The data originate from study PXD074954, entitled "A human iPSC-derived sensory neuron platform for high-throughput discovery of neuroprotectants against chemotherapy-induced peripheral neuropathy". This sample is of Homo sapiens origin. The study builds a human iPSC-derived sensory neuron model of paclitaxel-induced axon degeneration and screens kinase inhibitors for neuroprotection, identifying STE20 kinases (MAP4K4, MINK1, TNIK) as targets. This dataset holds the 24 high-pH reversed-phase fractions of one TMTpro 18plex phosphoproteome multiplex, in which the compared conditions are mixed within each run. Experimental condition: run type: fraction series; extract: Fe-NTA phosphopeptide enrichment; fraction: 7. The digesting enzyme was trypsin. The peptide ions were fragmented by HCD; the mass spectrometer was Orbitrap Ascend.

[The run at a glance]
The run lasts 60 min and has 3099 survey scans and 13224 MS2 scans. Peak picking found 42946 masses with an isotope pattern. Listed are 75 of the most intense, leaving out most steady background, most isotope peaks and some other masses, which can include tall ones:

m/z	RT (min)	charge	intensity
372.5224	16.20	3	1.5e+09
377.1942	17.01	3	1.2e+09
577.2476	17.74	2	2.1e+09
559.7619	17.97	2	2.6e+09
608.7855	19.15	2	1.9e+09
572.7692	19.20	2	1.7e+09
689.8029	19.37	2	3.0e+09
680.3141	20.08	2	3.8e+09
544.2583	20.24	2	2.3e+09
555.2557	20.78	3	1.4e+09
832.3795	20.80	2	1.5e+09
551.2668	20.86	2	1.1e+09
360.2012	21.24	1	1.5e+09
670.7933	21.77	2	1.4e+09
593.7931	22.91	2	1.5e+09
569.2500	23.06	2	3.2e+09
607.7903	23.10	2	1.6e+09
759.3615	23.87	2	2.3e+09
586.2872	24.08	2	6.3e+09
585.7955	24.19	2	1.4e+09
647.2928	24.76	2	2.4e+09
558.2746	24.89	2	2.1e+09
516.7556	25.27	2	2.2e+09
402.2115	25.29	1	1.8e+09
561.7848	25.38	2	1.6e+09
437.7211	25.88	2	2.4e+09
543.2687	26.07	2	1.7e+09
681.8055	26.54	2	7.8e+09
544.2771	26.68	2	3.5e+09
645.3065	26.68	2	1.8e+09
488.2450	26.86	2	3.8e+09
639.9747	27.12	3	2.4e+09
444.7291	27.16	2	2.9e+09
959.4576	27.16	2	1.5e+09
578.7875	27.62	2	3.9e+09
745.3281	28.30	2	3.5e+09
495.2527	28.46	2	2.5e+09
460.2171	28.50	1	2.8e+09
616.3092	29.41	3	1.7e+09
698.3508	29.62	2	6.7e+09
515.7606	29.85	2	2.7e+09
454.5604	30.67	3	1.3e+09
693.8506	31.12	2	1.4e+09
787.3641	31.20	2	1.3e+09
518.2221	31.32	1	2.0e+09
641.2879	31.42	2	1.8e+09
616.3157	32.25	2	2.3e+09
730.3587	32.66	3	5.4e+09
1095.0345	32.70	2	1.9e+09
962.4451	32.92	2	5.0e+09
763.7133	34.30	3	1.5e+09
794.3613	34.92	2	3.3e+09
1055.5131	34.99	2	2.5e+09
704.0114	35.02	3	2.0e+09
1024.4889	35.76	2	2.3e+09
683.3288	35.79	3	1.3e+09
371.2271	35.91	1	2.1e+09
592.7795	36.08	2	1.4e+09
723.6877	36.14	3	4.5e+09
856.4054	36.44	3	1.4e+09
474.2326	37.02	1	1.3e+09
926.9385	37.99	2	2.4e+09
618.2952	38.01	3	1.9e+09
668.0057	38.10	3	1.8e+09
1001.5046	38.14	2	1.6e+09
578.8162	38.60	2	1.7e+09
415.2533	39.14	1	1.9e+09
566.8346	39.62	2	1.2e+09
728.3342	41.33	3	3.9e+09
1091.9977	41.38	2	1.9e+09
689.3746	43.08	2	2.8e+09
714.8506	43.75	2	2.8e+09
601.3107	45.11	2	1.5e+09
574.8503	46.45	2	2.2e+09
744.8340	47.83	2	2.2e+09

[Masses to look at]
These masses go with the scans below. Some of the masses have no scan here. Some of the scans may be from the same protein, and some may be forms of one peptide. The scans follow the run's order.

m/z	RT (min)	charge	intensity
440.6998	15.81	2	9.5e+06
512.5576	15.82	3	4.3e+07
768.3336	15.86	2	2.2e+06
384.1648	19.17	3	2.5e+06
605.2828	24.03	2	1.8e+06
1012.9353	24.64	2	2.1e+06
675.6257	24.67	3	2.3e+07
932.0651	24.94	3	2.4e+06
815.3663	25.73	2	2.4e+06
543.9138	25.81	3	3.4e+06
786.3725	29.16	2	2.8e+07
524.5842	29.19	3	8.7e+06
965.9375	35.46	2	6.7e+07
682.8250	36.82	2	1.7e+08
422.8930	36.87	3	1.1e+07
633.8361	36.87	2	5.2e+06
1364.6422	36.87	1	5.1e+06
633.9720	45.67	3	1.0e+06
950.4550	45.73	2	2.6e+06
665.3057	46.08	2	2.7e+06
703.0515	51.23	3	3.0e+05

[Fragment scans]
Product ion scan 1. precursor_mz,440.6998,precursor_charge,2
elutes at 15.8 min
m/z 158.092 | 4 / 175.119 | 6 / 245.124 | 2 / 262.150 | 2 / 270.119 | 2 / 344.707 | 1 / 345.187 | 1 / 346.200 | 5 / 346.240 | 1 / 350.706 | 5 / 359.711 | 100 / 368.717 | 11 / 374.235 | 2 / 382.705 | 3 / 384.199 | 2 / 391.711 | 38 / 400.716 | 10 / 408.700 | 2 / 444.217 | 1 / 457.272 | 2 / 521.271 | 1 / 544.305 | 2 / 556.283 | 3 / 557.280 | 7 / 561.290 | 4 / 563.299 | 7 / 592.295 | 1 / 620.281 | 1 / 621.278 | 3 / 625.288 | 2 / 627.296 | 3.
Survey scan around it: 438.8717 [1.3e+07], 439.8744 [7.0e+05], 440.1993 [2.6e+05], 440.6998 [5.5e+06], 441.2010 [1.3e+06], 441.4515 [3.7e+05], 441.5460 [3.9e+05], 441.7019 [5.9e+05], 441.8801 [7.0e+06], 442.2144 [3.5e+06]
Rank 1: no peptide assigned

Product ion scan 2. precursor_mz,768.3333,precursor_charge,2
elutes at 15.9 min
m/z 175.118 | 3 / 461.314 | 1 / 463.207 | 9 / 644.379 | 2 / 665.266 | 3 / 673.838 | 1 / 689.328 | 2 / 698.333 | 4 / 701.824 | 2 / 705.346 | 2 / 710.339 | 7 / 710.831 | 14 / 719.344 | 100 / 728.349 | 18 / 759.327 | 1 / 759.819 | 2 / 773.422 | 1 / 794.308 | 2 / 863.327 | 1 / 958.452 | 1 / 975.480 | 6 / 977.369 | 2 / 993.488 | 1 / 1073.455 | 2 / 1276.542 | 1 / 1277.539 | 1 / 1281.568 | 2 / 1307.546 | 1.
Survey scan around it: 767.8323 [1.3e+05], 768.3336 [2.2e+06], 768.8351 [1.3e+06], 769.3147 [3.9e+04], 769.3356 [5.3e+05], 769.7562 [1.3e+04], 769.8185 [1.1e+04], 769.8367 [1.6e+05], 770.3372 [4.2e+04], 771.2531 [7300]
Rank 1: [+304.2071]-RNS[+79.9663]ESDQC[+57.0215]R
P(correct): 99%
Peak labels: y1 = 175.118, b1 = 461.314, y3 = 463.207, b3-H3PO4 = 644.379, y5 = 665.266, prec-H3PO4(2+) = 719.344, prec-H2O(2+) = 759.327, prec-NH3(2+) = 759.819, b4-H3PO4 = 773.422, y6 = 794.308, y7-H3PO4 = 863.327, b6-H3PO4 = 975.480, y8-H3PO4 = 977.369, b6 = 1073.455

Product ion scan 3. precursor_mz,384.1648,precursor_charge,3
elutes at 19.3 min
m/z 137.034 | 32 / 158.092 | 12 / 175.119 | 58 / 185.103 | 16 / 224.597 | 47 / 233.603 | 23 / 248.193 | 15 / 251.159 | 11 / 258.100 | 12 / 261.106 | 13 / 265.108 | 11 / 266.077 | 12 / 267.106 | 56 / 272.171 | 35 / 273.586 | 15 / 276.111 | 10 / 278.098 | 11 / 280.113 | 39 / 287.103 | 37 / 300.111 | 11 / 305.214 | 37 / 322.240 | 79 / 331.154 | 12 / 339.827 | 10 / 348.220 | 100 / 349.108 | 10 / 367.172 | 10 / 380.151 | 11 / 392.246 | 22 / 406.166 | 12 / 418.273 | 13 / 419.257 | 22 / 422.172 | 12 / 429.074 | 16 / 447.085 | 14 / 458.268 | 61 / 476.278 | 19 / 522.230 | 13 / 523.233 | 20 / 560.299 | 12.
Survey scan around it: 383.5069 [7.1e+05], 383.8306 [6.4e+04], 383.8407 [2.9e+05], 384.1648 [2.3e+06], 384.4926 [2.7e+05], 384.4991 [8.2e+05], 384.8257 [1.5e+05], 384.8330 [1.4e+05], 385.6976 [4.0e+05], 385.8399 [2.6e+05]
Rank 1: no confident match

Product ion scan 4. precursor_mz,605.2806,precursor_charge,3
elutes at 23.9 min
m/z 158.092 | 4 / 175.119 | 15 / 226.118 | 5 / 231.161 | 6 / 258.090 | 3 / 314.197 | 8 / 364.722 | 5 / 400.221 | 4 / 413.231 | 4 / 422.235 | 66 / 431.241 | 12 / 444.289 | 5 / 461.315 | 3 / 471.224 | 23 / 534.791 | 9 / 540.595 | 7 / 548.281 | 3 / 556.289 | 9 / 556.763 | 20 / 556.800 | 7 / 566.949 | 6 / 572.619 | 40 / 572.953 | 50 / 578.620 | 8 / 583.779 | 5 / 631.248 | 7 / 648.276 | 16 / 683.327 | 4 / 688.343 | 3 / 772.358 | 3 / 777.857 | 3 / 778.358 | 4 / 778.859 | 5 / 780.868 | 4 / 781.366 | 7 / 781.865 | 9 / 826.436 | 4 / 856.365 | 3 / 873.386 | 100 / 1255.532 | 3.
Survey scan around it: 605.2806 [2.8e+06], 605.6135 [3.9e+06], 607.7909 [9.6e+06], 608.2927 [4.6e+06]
Rank 1: [+304.2071]-RPS[+79.9663]TDPQPC[+57.0215]SER
P(correct): 90%
Competing matches: [+304.2071]-RPST[+79.9663]DPQPC[+57.0215]SER (prob. 10%)
The peaks do not settle the modification site.
Peak labels (top candidate): y1-NH3 = 158.092, y1 = 175.119, internal-PQ = 226.118, b1(2+) = 231.161, internal-PC[+57.0215] = 258.090, b3-H3PO4(2+) = 314.197, b4-H3PO4(2+) = 364.722, b5-H3PO4(2+) = 422.235, b1 = 461.315, b5(2+) = 471.224, b7-H3PO4(2+) = 534.791, prec-H3PO4(3+) = 572.619, prec-H3PO4(3+) 13C = 572.953, b7(2+) = 583.779, y5-NH3 = 631.248, y5 = 648.276, y7-NH3 = 856.365, y7 = 873.386, y11-H3PO4 = 1255.532

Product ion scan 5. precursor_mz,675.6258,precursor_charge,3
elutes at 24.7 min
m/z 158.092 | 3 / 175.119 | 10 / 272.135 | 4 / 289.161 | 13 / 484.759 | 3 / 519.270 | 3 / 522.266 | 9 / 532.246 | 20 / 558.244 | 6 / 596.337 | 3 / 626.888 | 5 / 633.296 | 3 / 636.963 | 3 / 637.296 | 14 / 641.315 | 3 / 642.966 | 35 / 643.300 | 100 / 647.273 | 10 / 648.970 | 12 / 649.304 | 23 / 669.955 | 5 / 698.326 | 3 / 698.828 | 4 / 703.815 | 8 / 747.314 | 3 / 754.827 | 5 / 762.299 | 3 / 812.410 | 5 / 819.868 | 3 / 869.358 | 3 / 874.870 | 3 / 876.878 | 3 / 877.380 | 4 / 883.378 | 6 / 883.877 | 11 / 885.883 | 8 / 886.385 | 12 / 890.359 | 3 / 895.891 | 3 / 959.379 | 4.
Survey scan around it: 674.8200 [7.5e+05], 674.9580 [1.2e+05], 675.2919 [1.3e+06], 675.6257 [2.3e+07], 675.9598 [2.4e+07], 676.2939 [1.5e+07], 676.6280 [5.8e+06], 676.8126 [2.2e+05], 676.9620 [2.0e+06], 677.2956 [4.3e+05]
Rank 1: [+304.2071]-YGATDRS[+79.9663]QDDGGENR
P(correct): 99%
Peak labels: y1-NH3 = 158.092, y1 = 175.119, y2-NH3 = 272.135, y2 = 289.161, b6(2+) = 484.759, b7-H3PO4(2+) = 519.270, y5 = 532.246, y10-H3PO4(2+) = 558.244, b3 = 596.337, prec-H3PO4(3+) = 642.966, y6 = 647.273, prec-NH3(3+) = 669.955, b10-H3PO4(2+) = 698.326, b10-H3PO4(2+) 13C = 698.828, b10(2+) = 747.314, y7 = 762.299, b5 = 812.410, b13-H3PO4(2+) = 819.868, y8 = 890.359, y9-H3PO4 = 959.379

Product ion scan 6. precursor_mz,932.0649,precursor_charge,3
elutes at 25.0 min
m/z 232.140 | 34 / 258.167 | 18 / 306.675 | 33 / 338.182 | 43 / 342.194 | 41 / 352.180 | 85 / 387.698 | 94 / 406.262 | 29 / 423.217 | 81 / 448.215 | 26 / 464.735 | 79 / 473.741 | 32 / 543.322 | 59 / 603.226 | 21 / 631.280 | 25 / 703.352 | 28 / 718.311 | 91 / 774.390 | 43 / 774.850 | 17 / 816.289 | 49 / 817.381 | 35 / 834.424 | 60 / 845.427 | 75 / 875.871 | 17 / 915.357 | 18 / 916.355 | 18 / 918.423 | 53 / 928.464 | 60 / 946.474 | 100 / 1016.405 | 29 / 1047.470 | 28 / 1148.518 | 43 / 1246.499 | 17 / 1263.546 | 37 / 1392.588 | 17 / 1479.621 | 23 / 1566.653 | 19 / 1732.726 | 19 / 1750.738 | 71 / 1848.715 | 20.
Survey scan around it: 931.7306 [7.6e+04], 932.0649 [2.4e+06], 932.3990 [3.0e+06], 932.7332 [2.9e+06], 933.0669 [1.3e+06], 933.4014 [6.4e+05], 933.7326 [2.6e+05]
Rank 1: [+304.2071]-THC[+57.0215]AATPSSSEDTETVSNS[+79.9663]SEGR
P(correct): 90%
Competing matches: [+304.2071]-THC[+57.0215]AATPSSSEDTETVSNSS[+79.9663]EGR (prob. 5%)
The peaks do not settle the modification site.
Peak labels (top candidate): y2 = 232.140, b3(2+) = 352.180, b4(2+) = 387.698, b1 = 406.262, b5(2+) = 423.217, y4 = 448.215, b6-H2O(2+) = 464.735, b6(2+) = 473.741, b2 = 543.322, internal-PSSSED = 603.226, y6-H3PO4 = 631.280, b3 = 703.352, y7-H3PO4 = 718.311, b4 = 774.390, b12(2+) = 774.850, y7 = 816.289, y8-H3PO4 = 817.381, b5 = 845.427, y17-H3PO4(2+) = 875.871, y8 = 915.357, y17-NH3(2+) = 916.355, y9-H3PO4 = 918.423, b6-H2O = 928.464, b6 = 946.474, y9 = 1016.405, y10-H3PO4 = 1047.470, y11-H3PO4 = 1148.518, y11 = 1246.499, y12-H3PO4 = 1263.546, y13-H3PO4 = 1392.588, y14-H3PO4 = 1479.621, y15-H3PO4 = 1566.653, y17-H3PO4 = 1750.738, y17 = 1848.715

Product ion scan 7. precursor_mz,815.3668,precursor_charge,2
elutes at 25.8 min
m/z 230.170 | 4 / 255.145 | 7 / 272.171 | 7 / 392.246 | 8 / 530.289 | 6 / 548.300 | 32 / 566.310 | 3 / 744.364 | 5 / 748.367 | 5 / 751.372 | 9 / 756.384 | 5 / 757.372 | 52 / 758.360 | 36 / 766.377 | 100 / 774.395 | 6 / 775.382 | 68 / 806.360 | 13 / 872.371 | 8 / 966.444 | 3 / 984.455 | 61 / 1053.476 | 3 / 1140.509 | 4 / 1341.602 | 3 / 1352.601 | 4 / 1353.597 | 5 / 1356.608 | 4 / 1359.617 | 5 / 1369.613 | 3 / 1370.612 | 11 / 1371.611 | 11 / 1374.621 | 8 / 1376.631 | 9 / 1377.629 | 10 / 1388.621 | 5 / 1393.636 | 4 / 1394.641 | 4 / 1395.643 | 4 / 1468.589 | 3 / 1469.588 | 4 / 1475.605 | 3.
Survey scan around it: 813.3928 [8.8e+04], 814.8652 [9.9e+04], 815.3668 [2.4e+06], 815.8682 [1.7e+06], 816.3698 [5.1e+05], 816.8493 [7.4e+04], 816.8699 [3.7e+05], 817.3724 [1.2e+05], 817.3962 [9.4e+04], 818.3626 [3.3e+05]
Rank 1: [+304.2071]-SSS[+79.9663]PEPAC[+57.0215]GTPR
P(correct): 85%
Peak labels: y2-NH3 = 255.145, y2 = 272.171, b1 = 392.246, b3-H3PO4 = 548.300, y7 = 758.360, prec-H3PO4(2+) = 766.377, b5-H3PO4 = 774.395, prec-H2O(2+) = 806.360, b5 = 872.371, y9-H2O = 966.444, y9 = 984.455, y10-H3PO4 = 1053.476, y11-H3PO4 = 1140.509

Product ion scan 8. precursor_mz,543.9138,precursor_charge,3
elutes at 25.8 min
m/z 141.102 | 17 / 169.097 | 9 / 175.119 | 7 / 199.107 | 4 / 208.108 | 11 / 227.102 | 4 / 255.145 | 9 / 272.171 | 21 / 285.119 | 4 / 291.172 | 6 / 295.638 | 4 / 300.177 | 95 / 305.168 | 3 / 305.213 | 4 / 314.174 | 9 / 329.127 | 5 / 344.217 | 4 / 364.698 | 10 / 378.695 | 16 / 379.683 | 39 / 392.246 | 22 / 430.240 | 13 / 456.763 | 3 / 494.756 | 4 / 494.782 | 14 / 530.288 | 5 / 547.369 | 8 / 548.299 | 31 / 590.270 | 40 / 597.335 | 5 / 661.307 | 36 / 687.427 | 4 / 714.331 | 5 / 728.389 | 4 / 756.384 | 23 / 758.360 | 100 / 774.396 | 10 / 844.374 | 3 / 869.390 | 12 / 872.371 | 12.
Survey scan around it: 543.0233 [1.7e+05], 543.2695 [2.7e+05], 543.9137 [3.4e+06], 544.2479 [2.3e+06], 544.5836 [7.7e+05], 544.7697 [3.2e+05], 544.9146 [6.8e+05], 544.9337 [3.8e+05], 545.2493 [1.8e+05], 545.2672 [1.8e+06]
Same neutral mass as scan 7, at another charge and at about the same time. The peaks in common include scan 7's b1, b5, y2 and y7.
Rank 1: [+304.2071]-SSS[+79.9663]PEPAC[+57.0215]GTPR
P(correct): 75%
Competing matches: [+304.2071]-SS[+79.9663]SPEPAC[+57.0215]GTPR (prob. 25%)
The peaks do not settle the modification site.
Peak labels (top candidate): internal-PA-CO = 141.102, internal-PA = 169.097, y1 = 175.119, internal-TP = 199.107, internal-PE = 227.102, y2-NH3 = 255.145, y2 = 272.171, y5(2+) = 295.638, whole tag = 305.213, internal-PAC[+57.0215] = 329.127, y7(2+) = 379.683, b1 = 392.246, y4 = 430.240, b3-H3PO4 = 548.299, y5 = 590.270, y6 = 661.307, y7 = 758.360, b5-H3PO4 = 774.396, a5 = 844.374, y8-H2O = 869.390, b5 = 872.371

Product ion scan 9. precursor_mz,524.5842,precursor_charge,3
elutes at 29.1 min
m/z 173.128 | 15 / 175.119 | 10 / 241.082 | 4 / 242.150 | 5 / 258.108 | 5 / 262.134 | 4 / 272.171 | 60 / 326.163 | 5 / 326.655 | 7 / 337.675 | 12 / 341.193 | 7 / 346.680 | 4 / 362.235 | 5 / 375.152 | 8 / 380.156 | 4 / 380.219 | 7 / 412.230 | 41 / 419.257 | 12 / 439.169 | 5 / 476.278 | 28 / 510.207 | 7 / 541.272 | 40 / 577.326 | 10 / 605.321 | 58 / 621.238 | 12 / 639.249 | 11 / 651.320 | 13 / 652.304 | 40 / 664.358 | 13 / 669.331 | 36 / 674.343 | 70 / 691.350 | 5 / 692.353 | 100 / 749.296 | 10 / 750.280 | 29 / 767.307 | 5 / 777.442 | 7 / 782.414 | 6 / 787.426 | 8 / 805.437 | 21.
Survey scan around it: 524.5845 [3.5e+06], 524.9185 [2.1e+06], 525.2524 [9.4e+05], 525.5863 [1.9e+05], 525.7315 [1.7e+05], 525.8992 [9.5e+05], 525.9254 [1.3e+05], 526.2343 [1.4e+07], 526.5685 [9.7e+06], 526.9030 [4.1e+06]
Rank 1: [+304.2071]-GGGESLQEAS[+79.9663]PR
P(correct): 99%
Peak labels: y1 = 175.119, internal-LQ = 242.150, internal-QE = 258.108, y2 = 272.171, y3-H3PO4 = 341.193, b1 = 362.235, y6-H2O(2+) = 375.152, y4-H3PO4 = 412.230, b2 = 419.257, y3 = 439.169, b3 = 476.278, y4 = 510.207, y5-H3PO4 = 541.272, a4 = 577.326, b4 = 605.321, y5-H2O = 621.238, y5 = 639.249, a5 = 664.358, y6-H3PO4 = 669.331, b5-H2O = 674.343, b5 = 692.353, y6-H2O = 749.296, y6-NH3 = 750.280, y6 = 767.307, a6 = 777.442, y7-H3PO4 = 782.414, b6-H2O = 787.426, b6 = 805.437

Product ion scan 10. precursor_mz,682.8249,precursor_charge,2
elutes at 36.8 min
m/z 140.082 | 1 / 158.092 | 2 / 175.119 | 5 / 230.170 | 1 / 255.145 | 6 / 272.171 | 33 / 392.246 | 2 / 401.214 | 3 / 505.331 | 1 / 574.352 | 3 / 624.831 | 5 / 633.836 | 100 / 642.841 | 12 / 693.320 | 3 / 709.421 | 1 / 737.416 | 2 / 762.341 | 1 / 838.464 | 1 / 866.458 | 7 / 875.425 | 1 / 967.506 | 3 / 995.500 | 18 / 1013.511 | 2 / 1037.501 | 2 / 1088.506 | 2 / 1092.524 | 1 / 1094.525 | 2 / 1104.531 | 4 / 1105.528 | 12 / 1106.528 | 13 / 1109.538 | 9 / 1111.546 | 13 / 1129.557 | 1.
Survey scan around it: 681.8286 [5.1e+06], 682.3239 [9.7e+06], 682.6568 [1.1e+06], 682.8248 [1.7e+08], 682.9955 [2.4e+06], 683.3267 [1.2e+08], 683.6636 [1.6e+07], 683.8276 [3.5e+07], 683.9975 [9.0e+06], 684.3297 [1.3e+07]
Rank 1: [+304.2071]-SLS[+79.9663]YEEPR
P(correct): 99%
Peak labels: y1-NH3 = 158.092, y1 = 175.119, y2-NH3 = 255.145, y2 = 272.171, b1 = 392.246, y3 = 401.214, b2 = 505.331, b3-H3PO4 = 574.352, prec-H3PO4(2+) = 633.836, y5 = 693.320, b4-H3PO4 = 737.416, y6-H3PO4 = 762.341, b5-H3PO4 = 866.458, y7-H3PO4 = 875.425, b6-H3PO4 = 995.500

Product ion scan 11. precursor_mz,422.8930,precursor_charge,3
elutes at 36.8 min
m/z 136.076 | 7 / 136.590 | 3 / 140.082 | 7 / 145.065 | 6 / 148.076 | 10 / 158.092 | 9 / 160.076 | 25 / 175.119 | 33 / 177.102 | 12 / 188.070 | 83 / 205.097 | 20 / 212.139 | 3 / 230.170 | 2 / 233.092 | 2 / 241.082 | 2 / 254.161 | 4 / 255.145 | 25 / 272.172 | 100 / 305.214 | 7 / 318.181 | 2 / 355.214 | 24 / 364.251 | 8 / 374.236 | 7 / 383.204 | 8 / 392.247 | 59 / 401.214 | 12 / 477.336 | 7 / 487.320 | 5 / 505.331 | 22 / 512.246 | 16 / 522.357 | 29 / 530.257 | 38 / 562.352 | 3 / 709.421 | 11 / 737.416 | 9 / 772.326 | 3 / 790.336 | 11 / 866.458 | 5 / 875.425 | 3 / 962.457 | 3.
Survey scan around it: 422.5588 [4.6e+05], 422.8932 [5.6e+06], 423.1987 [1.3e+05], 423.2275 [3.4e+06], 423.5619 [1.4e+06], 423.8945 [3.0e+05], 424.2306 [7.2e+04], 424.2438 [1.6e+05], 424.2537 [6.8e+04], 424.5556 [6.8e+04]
Against scan 10, the neutral mass is about 97.98 Da lighter. Shared peaks include scan 10's b1, b2, y1, y2 and y3.
Rank 1: [+304.2071]-SLS[-18.0106]YEEPR
P(correct): 85%
Peak labels: immonium Y = 136.076, y2(2+) = 136.590, y1-NH3 = 158.092, y1 = 175.119, internal-S[-18.0106]Y-CO = 205.097, internal-S[-18.0106]Y = 233.092, y2-H2O = 254.161, y2-NH3 = 255.145, y2 = 272.172, whole tag = 305.214, a1 = 364.251, y3-H2O = 383.204, b1 = 392.247, y3 = 401.214, a2 = 477.336, b2-H2O = 487.320, b2 = 505.331, y4-H2O = 512.246, y4 = 530.257, a4 = 709.421, b4 = 737.416, b5 = 866.458, y7 = 875.425

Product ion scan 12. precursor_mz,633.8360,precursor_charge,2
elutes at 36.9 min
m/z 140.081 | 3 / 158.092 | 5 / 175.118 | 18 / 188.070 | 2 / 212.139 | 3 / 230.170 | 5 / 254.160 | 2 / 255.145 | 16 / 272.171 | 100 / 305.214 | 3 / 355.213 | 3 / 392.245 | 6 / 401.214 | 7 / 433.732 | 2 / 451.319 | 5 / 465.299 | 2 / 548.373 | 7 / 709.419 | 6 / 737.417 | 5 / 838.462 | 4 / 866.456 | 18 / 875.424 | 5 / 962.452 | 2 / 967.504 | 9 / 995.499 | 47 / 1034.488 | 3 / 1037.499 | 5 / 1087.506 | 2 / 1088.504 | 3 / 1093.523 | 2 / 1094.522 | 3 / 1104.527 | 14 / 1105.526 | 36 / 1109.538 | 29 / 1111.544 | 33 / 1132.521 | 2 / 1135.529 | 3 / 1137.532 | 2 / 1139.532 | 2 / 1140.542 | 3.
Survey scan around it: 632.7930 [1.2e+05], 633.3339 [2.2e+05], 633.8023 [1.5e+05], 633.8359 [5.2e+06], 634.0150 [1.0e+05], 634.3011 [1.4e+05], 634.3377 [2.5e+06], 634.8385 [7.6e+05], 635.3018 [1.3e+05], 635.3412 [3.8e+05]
Same neutral mass as scan 11, in a different charge state and at about the same time. The peaks in common include scan 11's b1, b4, b5, y1, y2, y3 and y7.
Rank 1: [+304.2071]-SLS[-18.0106]YEEPR
P(correct): 85%
Peak labels: y1-NH3 = 158.092, y1 = 175.118, y2-H2O = 254.160, y2-NH3 = 255.145, y2 = 272.171, whole tag = 305.214, b1 = 392.245, y3 = 401.214, a4 = 709.419, b4 = 737.417, a5 = 838.462, b5 = 866.456, y7 = 875.424, a6 = 967.504, b6 = 995.499

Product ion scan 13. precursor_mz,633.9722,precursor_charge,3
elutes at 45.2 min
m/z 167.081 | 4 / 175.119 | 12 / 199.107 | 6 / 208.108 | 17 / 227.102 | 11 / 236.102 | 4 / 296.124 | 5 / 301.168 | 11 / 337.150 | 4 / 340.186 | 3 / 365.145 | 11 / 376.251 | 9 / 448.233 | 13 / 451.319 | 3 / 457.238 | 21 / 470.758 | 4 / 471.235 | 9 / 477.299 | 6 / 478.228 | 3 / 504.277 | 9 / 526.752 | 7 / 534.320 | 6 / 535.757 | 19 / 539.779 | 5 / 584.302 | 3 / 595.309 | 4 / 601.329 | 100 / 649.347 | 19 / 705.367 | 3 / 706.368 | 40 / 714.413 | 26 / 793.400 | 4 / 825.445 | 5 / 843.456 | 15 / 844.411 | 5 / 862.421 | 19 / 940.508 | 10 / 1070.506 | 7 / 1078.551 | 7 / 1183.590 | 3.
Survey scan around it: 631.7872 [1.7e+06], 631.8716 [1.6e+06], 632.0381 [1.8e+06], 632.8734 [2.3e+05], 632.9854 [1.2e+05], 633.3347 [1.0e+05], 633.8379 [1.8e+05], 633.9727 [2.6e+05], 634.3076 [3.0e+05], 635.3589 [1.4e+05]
Rank 1: [+304.2071]-ATGDGSS[+79.9663]PELPSLER
P(correct): 98%
Peak labels: y1 = 175.119, internal-PE-CO = 199.107, internal-PE = 227.102, y5(2+) = 301.168, internal-PEL = 340.186, b1 = 376.251, y8(2+) = 470.758, b2 = 477.299, y4 = 504.277, b3 = 534.320, y5-NH3 = 584.302, y5 = 601.329, b4 = 649.347, b5 = 706.368, y6 = 714.413, b6 = 793.400, y7-H2O = 825.445, y7 = 843.456, b7-H3PO4 = 862.421, y8 = 940.508

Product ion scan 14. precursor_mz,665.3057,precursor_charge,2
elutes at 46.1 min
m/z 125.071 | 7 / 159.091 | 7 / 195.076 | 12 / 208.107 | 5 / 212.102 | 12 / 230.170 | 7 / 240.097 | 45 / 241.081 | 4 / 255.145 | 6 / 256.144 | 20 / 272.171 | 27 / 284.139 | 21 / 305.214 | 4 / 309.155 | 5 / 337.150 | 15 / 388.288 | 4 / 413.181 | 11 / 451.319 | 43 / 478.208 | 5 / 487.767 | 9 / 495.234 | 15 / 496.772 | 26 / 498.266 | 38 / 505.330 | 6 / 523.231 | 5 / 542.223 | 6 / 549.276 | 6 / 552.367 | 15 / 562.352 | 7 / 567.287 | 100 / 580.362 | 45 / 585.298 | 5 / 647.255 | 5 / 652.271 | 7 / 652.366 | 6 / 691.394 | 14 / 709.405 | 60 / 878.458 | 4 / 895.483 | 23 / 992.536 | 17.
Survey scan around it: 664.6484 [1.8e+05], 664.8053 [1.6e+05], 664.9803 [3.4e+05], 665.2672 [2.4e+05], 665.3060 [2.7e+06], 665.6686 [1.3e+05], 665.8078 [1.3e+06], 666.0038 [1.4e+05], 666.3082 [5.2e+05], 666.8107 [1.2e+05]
Rank 1: [+42.0106]-T[+79.9663]NPWEEK[+304.2071]
P(correct): 99%
Peak labels: immonium W = 159.091, internal-NP = 212.102, b2-H3PO4 = 240.097, internal-PW-CO = 256.144, internal-PW = 284.139, whole tag = 305.214, b3-H3PO4 = 337.150, internal-PWE = 413.181, y1 = 451.319, y5-H2O(2+) = 487.767, y5(2+) = 496.772, b4-H3PO4 = 523.231, internal-PWEE = 542.223, y2-H2O = 562.352, y2 = 580.362, b5-H3PO4 = 652.271, y3-H2O = 691.394, y3 = 709.405, y4-NH3 = 878.458, y4 = 895.483, y5 = 992.536

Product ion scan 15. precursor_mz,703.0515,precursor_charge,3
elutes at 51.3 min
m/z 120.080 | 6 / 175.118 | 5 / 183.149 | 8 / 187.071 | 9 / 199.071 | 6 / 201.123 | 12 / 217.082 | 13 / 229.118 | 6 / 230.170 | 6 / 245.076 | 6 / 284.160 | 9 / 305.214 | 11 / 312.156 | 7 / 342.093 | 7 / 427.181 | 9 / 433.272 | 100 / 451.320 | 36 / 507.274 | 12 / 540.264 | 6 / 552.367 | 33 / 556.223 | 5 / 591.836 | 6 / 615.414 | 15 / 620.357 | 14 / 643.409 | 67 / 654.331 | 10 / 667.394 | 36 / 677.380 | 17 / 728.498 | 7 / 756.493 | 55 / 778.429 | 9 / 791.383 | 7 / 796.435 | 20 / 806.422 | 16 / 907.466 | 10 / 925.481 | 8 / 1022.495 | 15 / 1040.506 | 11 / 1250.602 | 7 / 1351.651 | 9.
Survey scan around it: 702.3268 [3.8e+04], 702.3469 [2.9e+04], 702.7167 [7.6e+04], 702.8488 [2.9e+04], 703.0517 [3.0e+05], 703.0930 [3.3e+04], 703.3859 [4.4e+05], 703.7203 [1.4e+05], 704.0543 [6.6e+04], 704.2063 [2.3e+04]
Rank 1: [+304.2071]-QPLLLS[-18.0106]EDEEDTK[+304.2071]
P(correct): 80%
Competing matches: [+304.2071]-QPLLLSE[-18.0106]DEEDTK[+304.2071] (prob. 5%)
The peaks do not settle the modification site.
Peak labels (top candidate): internal-S[-18.0106]E = 199.071, internal-DT = 217.082, internal-ED = 245.076, whole tag = 305.214, internal-LS[-18.0106]E = 312.156, internal-LS[-18.0106]ED = 427.181, b1 = 433.272, y1 = 451.320, y2 = 552.367, a3 = 615.414, b3 = 643.409, y3 = 667.394, a4 = 728.498, b4 = 756.493, y4-H2O = 778.429, y4 = 796.435, y5-H2O = 907.466, y5 = 925.481, y6-H2O = 1022.495, y6 = 1040.506, y9 = 1351.651

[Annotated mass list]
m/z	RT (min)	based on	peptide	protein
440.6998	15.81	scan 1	unassigned	-
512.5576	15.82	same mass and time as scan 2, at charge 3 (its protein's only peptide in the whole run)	[+304.2071]-RNS[+79.9663]ESDQC[+57.0215]R	GKAP1 (rests on one peptide)
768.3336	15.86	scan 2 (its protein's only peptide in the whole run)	[+304.2071]-RNS[+79.9663]ESDQC[+57.0215]R	GKAP1 (rests on one peptide)
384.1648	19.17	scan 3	unassigned	-
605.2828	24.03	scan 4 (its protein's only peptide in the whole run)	[+304.2071]-RPS[+79.9663]TDPQPC[+57.0215]SER (site uncertain)	NKD2 (rests on one peptide)
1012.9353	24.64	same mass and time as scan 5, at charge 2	[+304.2071]-YGATDRS[+79.9663]QDDGGENR	RBM10 (or a close relative)
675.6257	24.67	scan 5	[+304.2071]-YGATDRS[+79.9663]QDDGGENR	RBM10 (or a close relative)
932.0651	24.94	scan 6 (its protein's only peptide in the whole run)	[+304.2071]-THC[+57.0215]AATPSSSEDTETVSNS[+79.9663]SEGR (site uncertain)	ATG13 (rests on one peptide)
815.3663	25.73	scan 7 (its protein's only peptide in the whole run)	[+304.2071]-SSS[+79.9663]PEPAC[+57.0215]GTPR	C1orf216 (rests on one peptide)
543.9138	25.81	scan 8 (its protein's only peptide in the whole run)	[+304.2071]-SSS[+79.9663]PEPAC[+57.0215]GTPR (site uncertain)	C1orf216 (rests on one peptide)
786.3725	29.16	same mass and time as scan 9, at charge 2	[+304.2071]-GGGESLQEAS[+79.9663]PR	RBM10
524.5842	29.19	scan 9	[+304.2071]-GGGESLQEAS[+79.9663]PR	RBM10
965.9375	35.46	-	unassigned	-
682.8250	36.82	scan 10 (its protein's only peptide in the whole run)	[+304.2071]-SLS[+79.9663]YEEPR	DCP1B (rests on one peptide)
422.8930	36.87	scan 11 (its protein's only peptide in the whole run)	[+304.2071]-SLS[-18.0106]YEEPR	DCP1B (rests on one peptide)
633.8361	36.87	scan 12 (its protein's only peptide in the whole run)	[+304.2071]-SLS[-18.0106]YEEPR	DCP1B (rests on one peptide)
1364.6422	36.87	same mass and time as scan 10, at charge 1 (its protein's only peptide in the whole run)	[+304.2071]-SLS[+79.9663]YEEPR	DCP1B (rests on one peptide)
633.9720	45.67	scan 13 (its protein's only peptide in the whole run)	[+304.2071]-ATGDGSS[+79.9663]PELPSLER	ZNF106 (rests on one peptide)
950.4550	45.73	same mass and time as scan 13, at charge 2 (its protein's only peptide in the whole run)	[+304.2071]-ATGDGSS[+79.9663]PELPSLER	ZNF106 (rests on one peptide)
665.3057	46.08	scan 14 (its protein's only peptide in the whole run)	[+42.0106]-T[+79.9663]NPWEEK[+304.2071]	ANKRD50 (rests on one peptide)
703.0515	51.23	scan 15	[+304.2071]-QPLLLS[-18.0106]EDEEDTK[+304.2071] (site uncertain)	EIF3CL (or a close relative)

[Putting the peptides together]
- Scans 5 and 9: 2 peptides of Isoform 5 of RNA-binding protein 10 (RBM10, P98175-5). These scans cover residues 21-32 and 81-95 of its 995 residues. 1 of the peptides could also come from a close relative.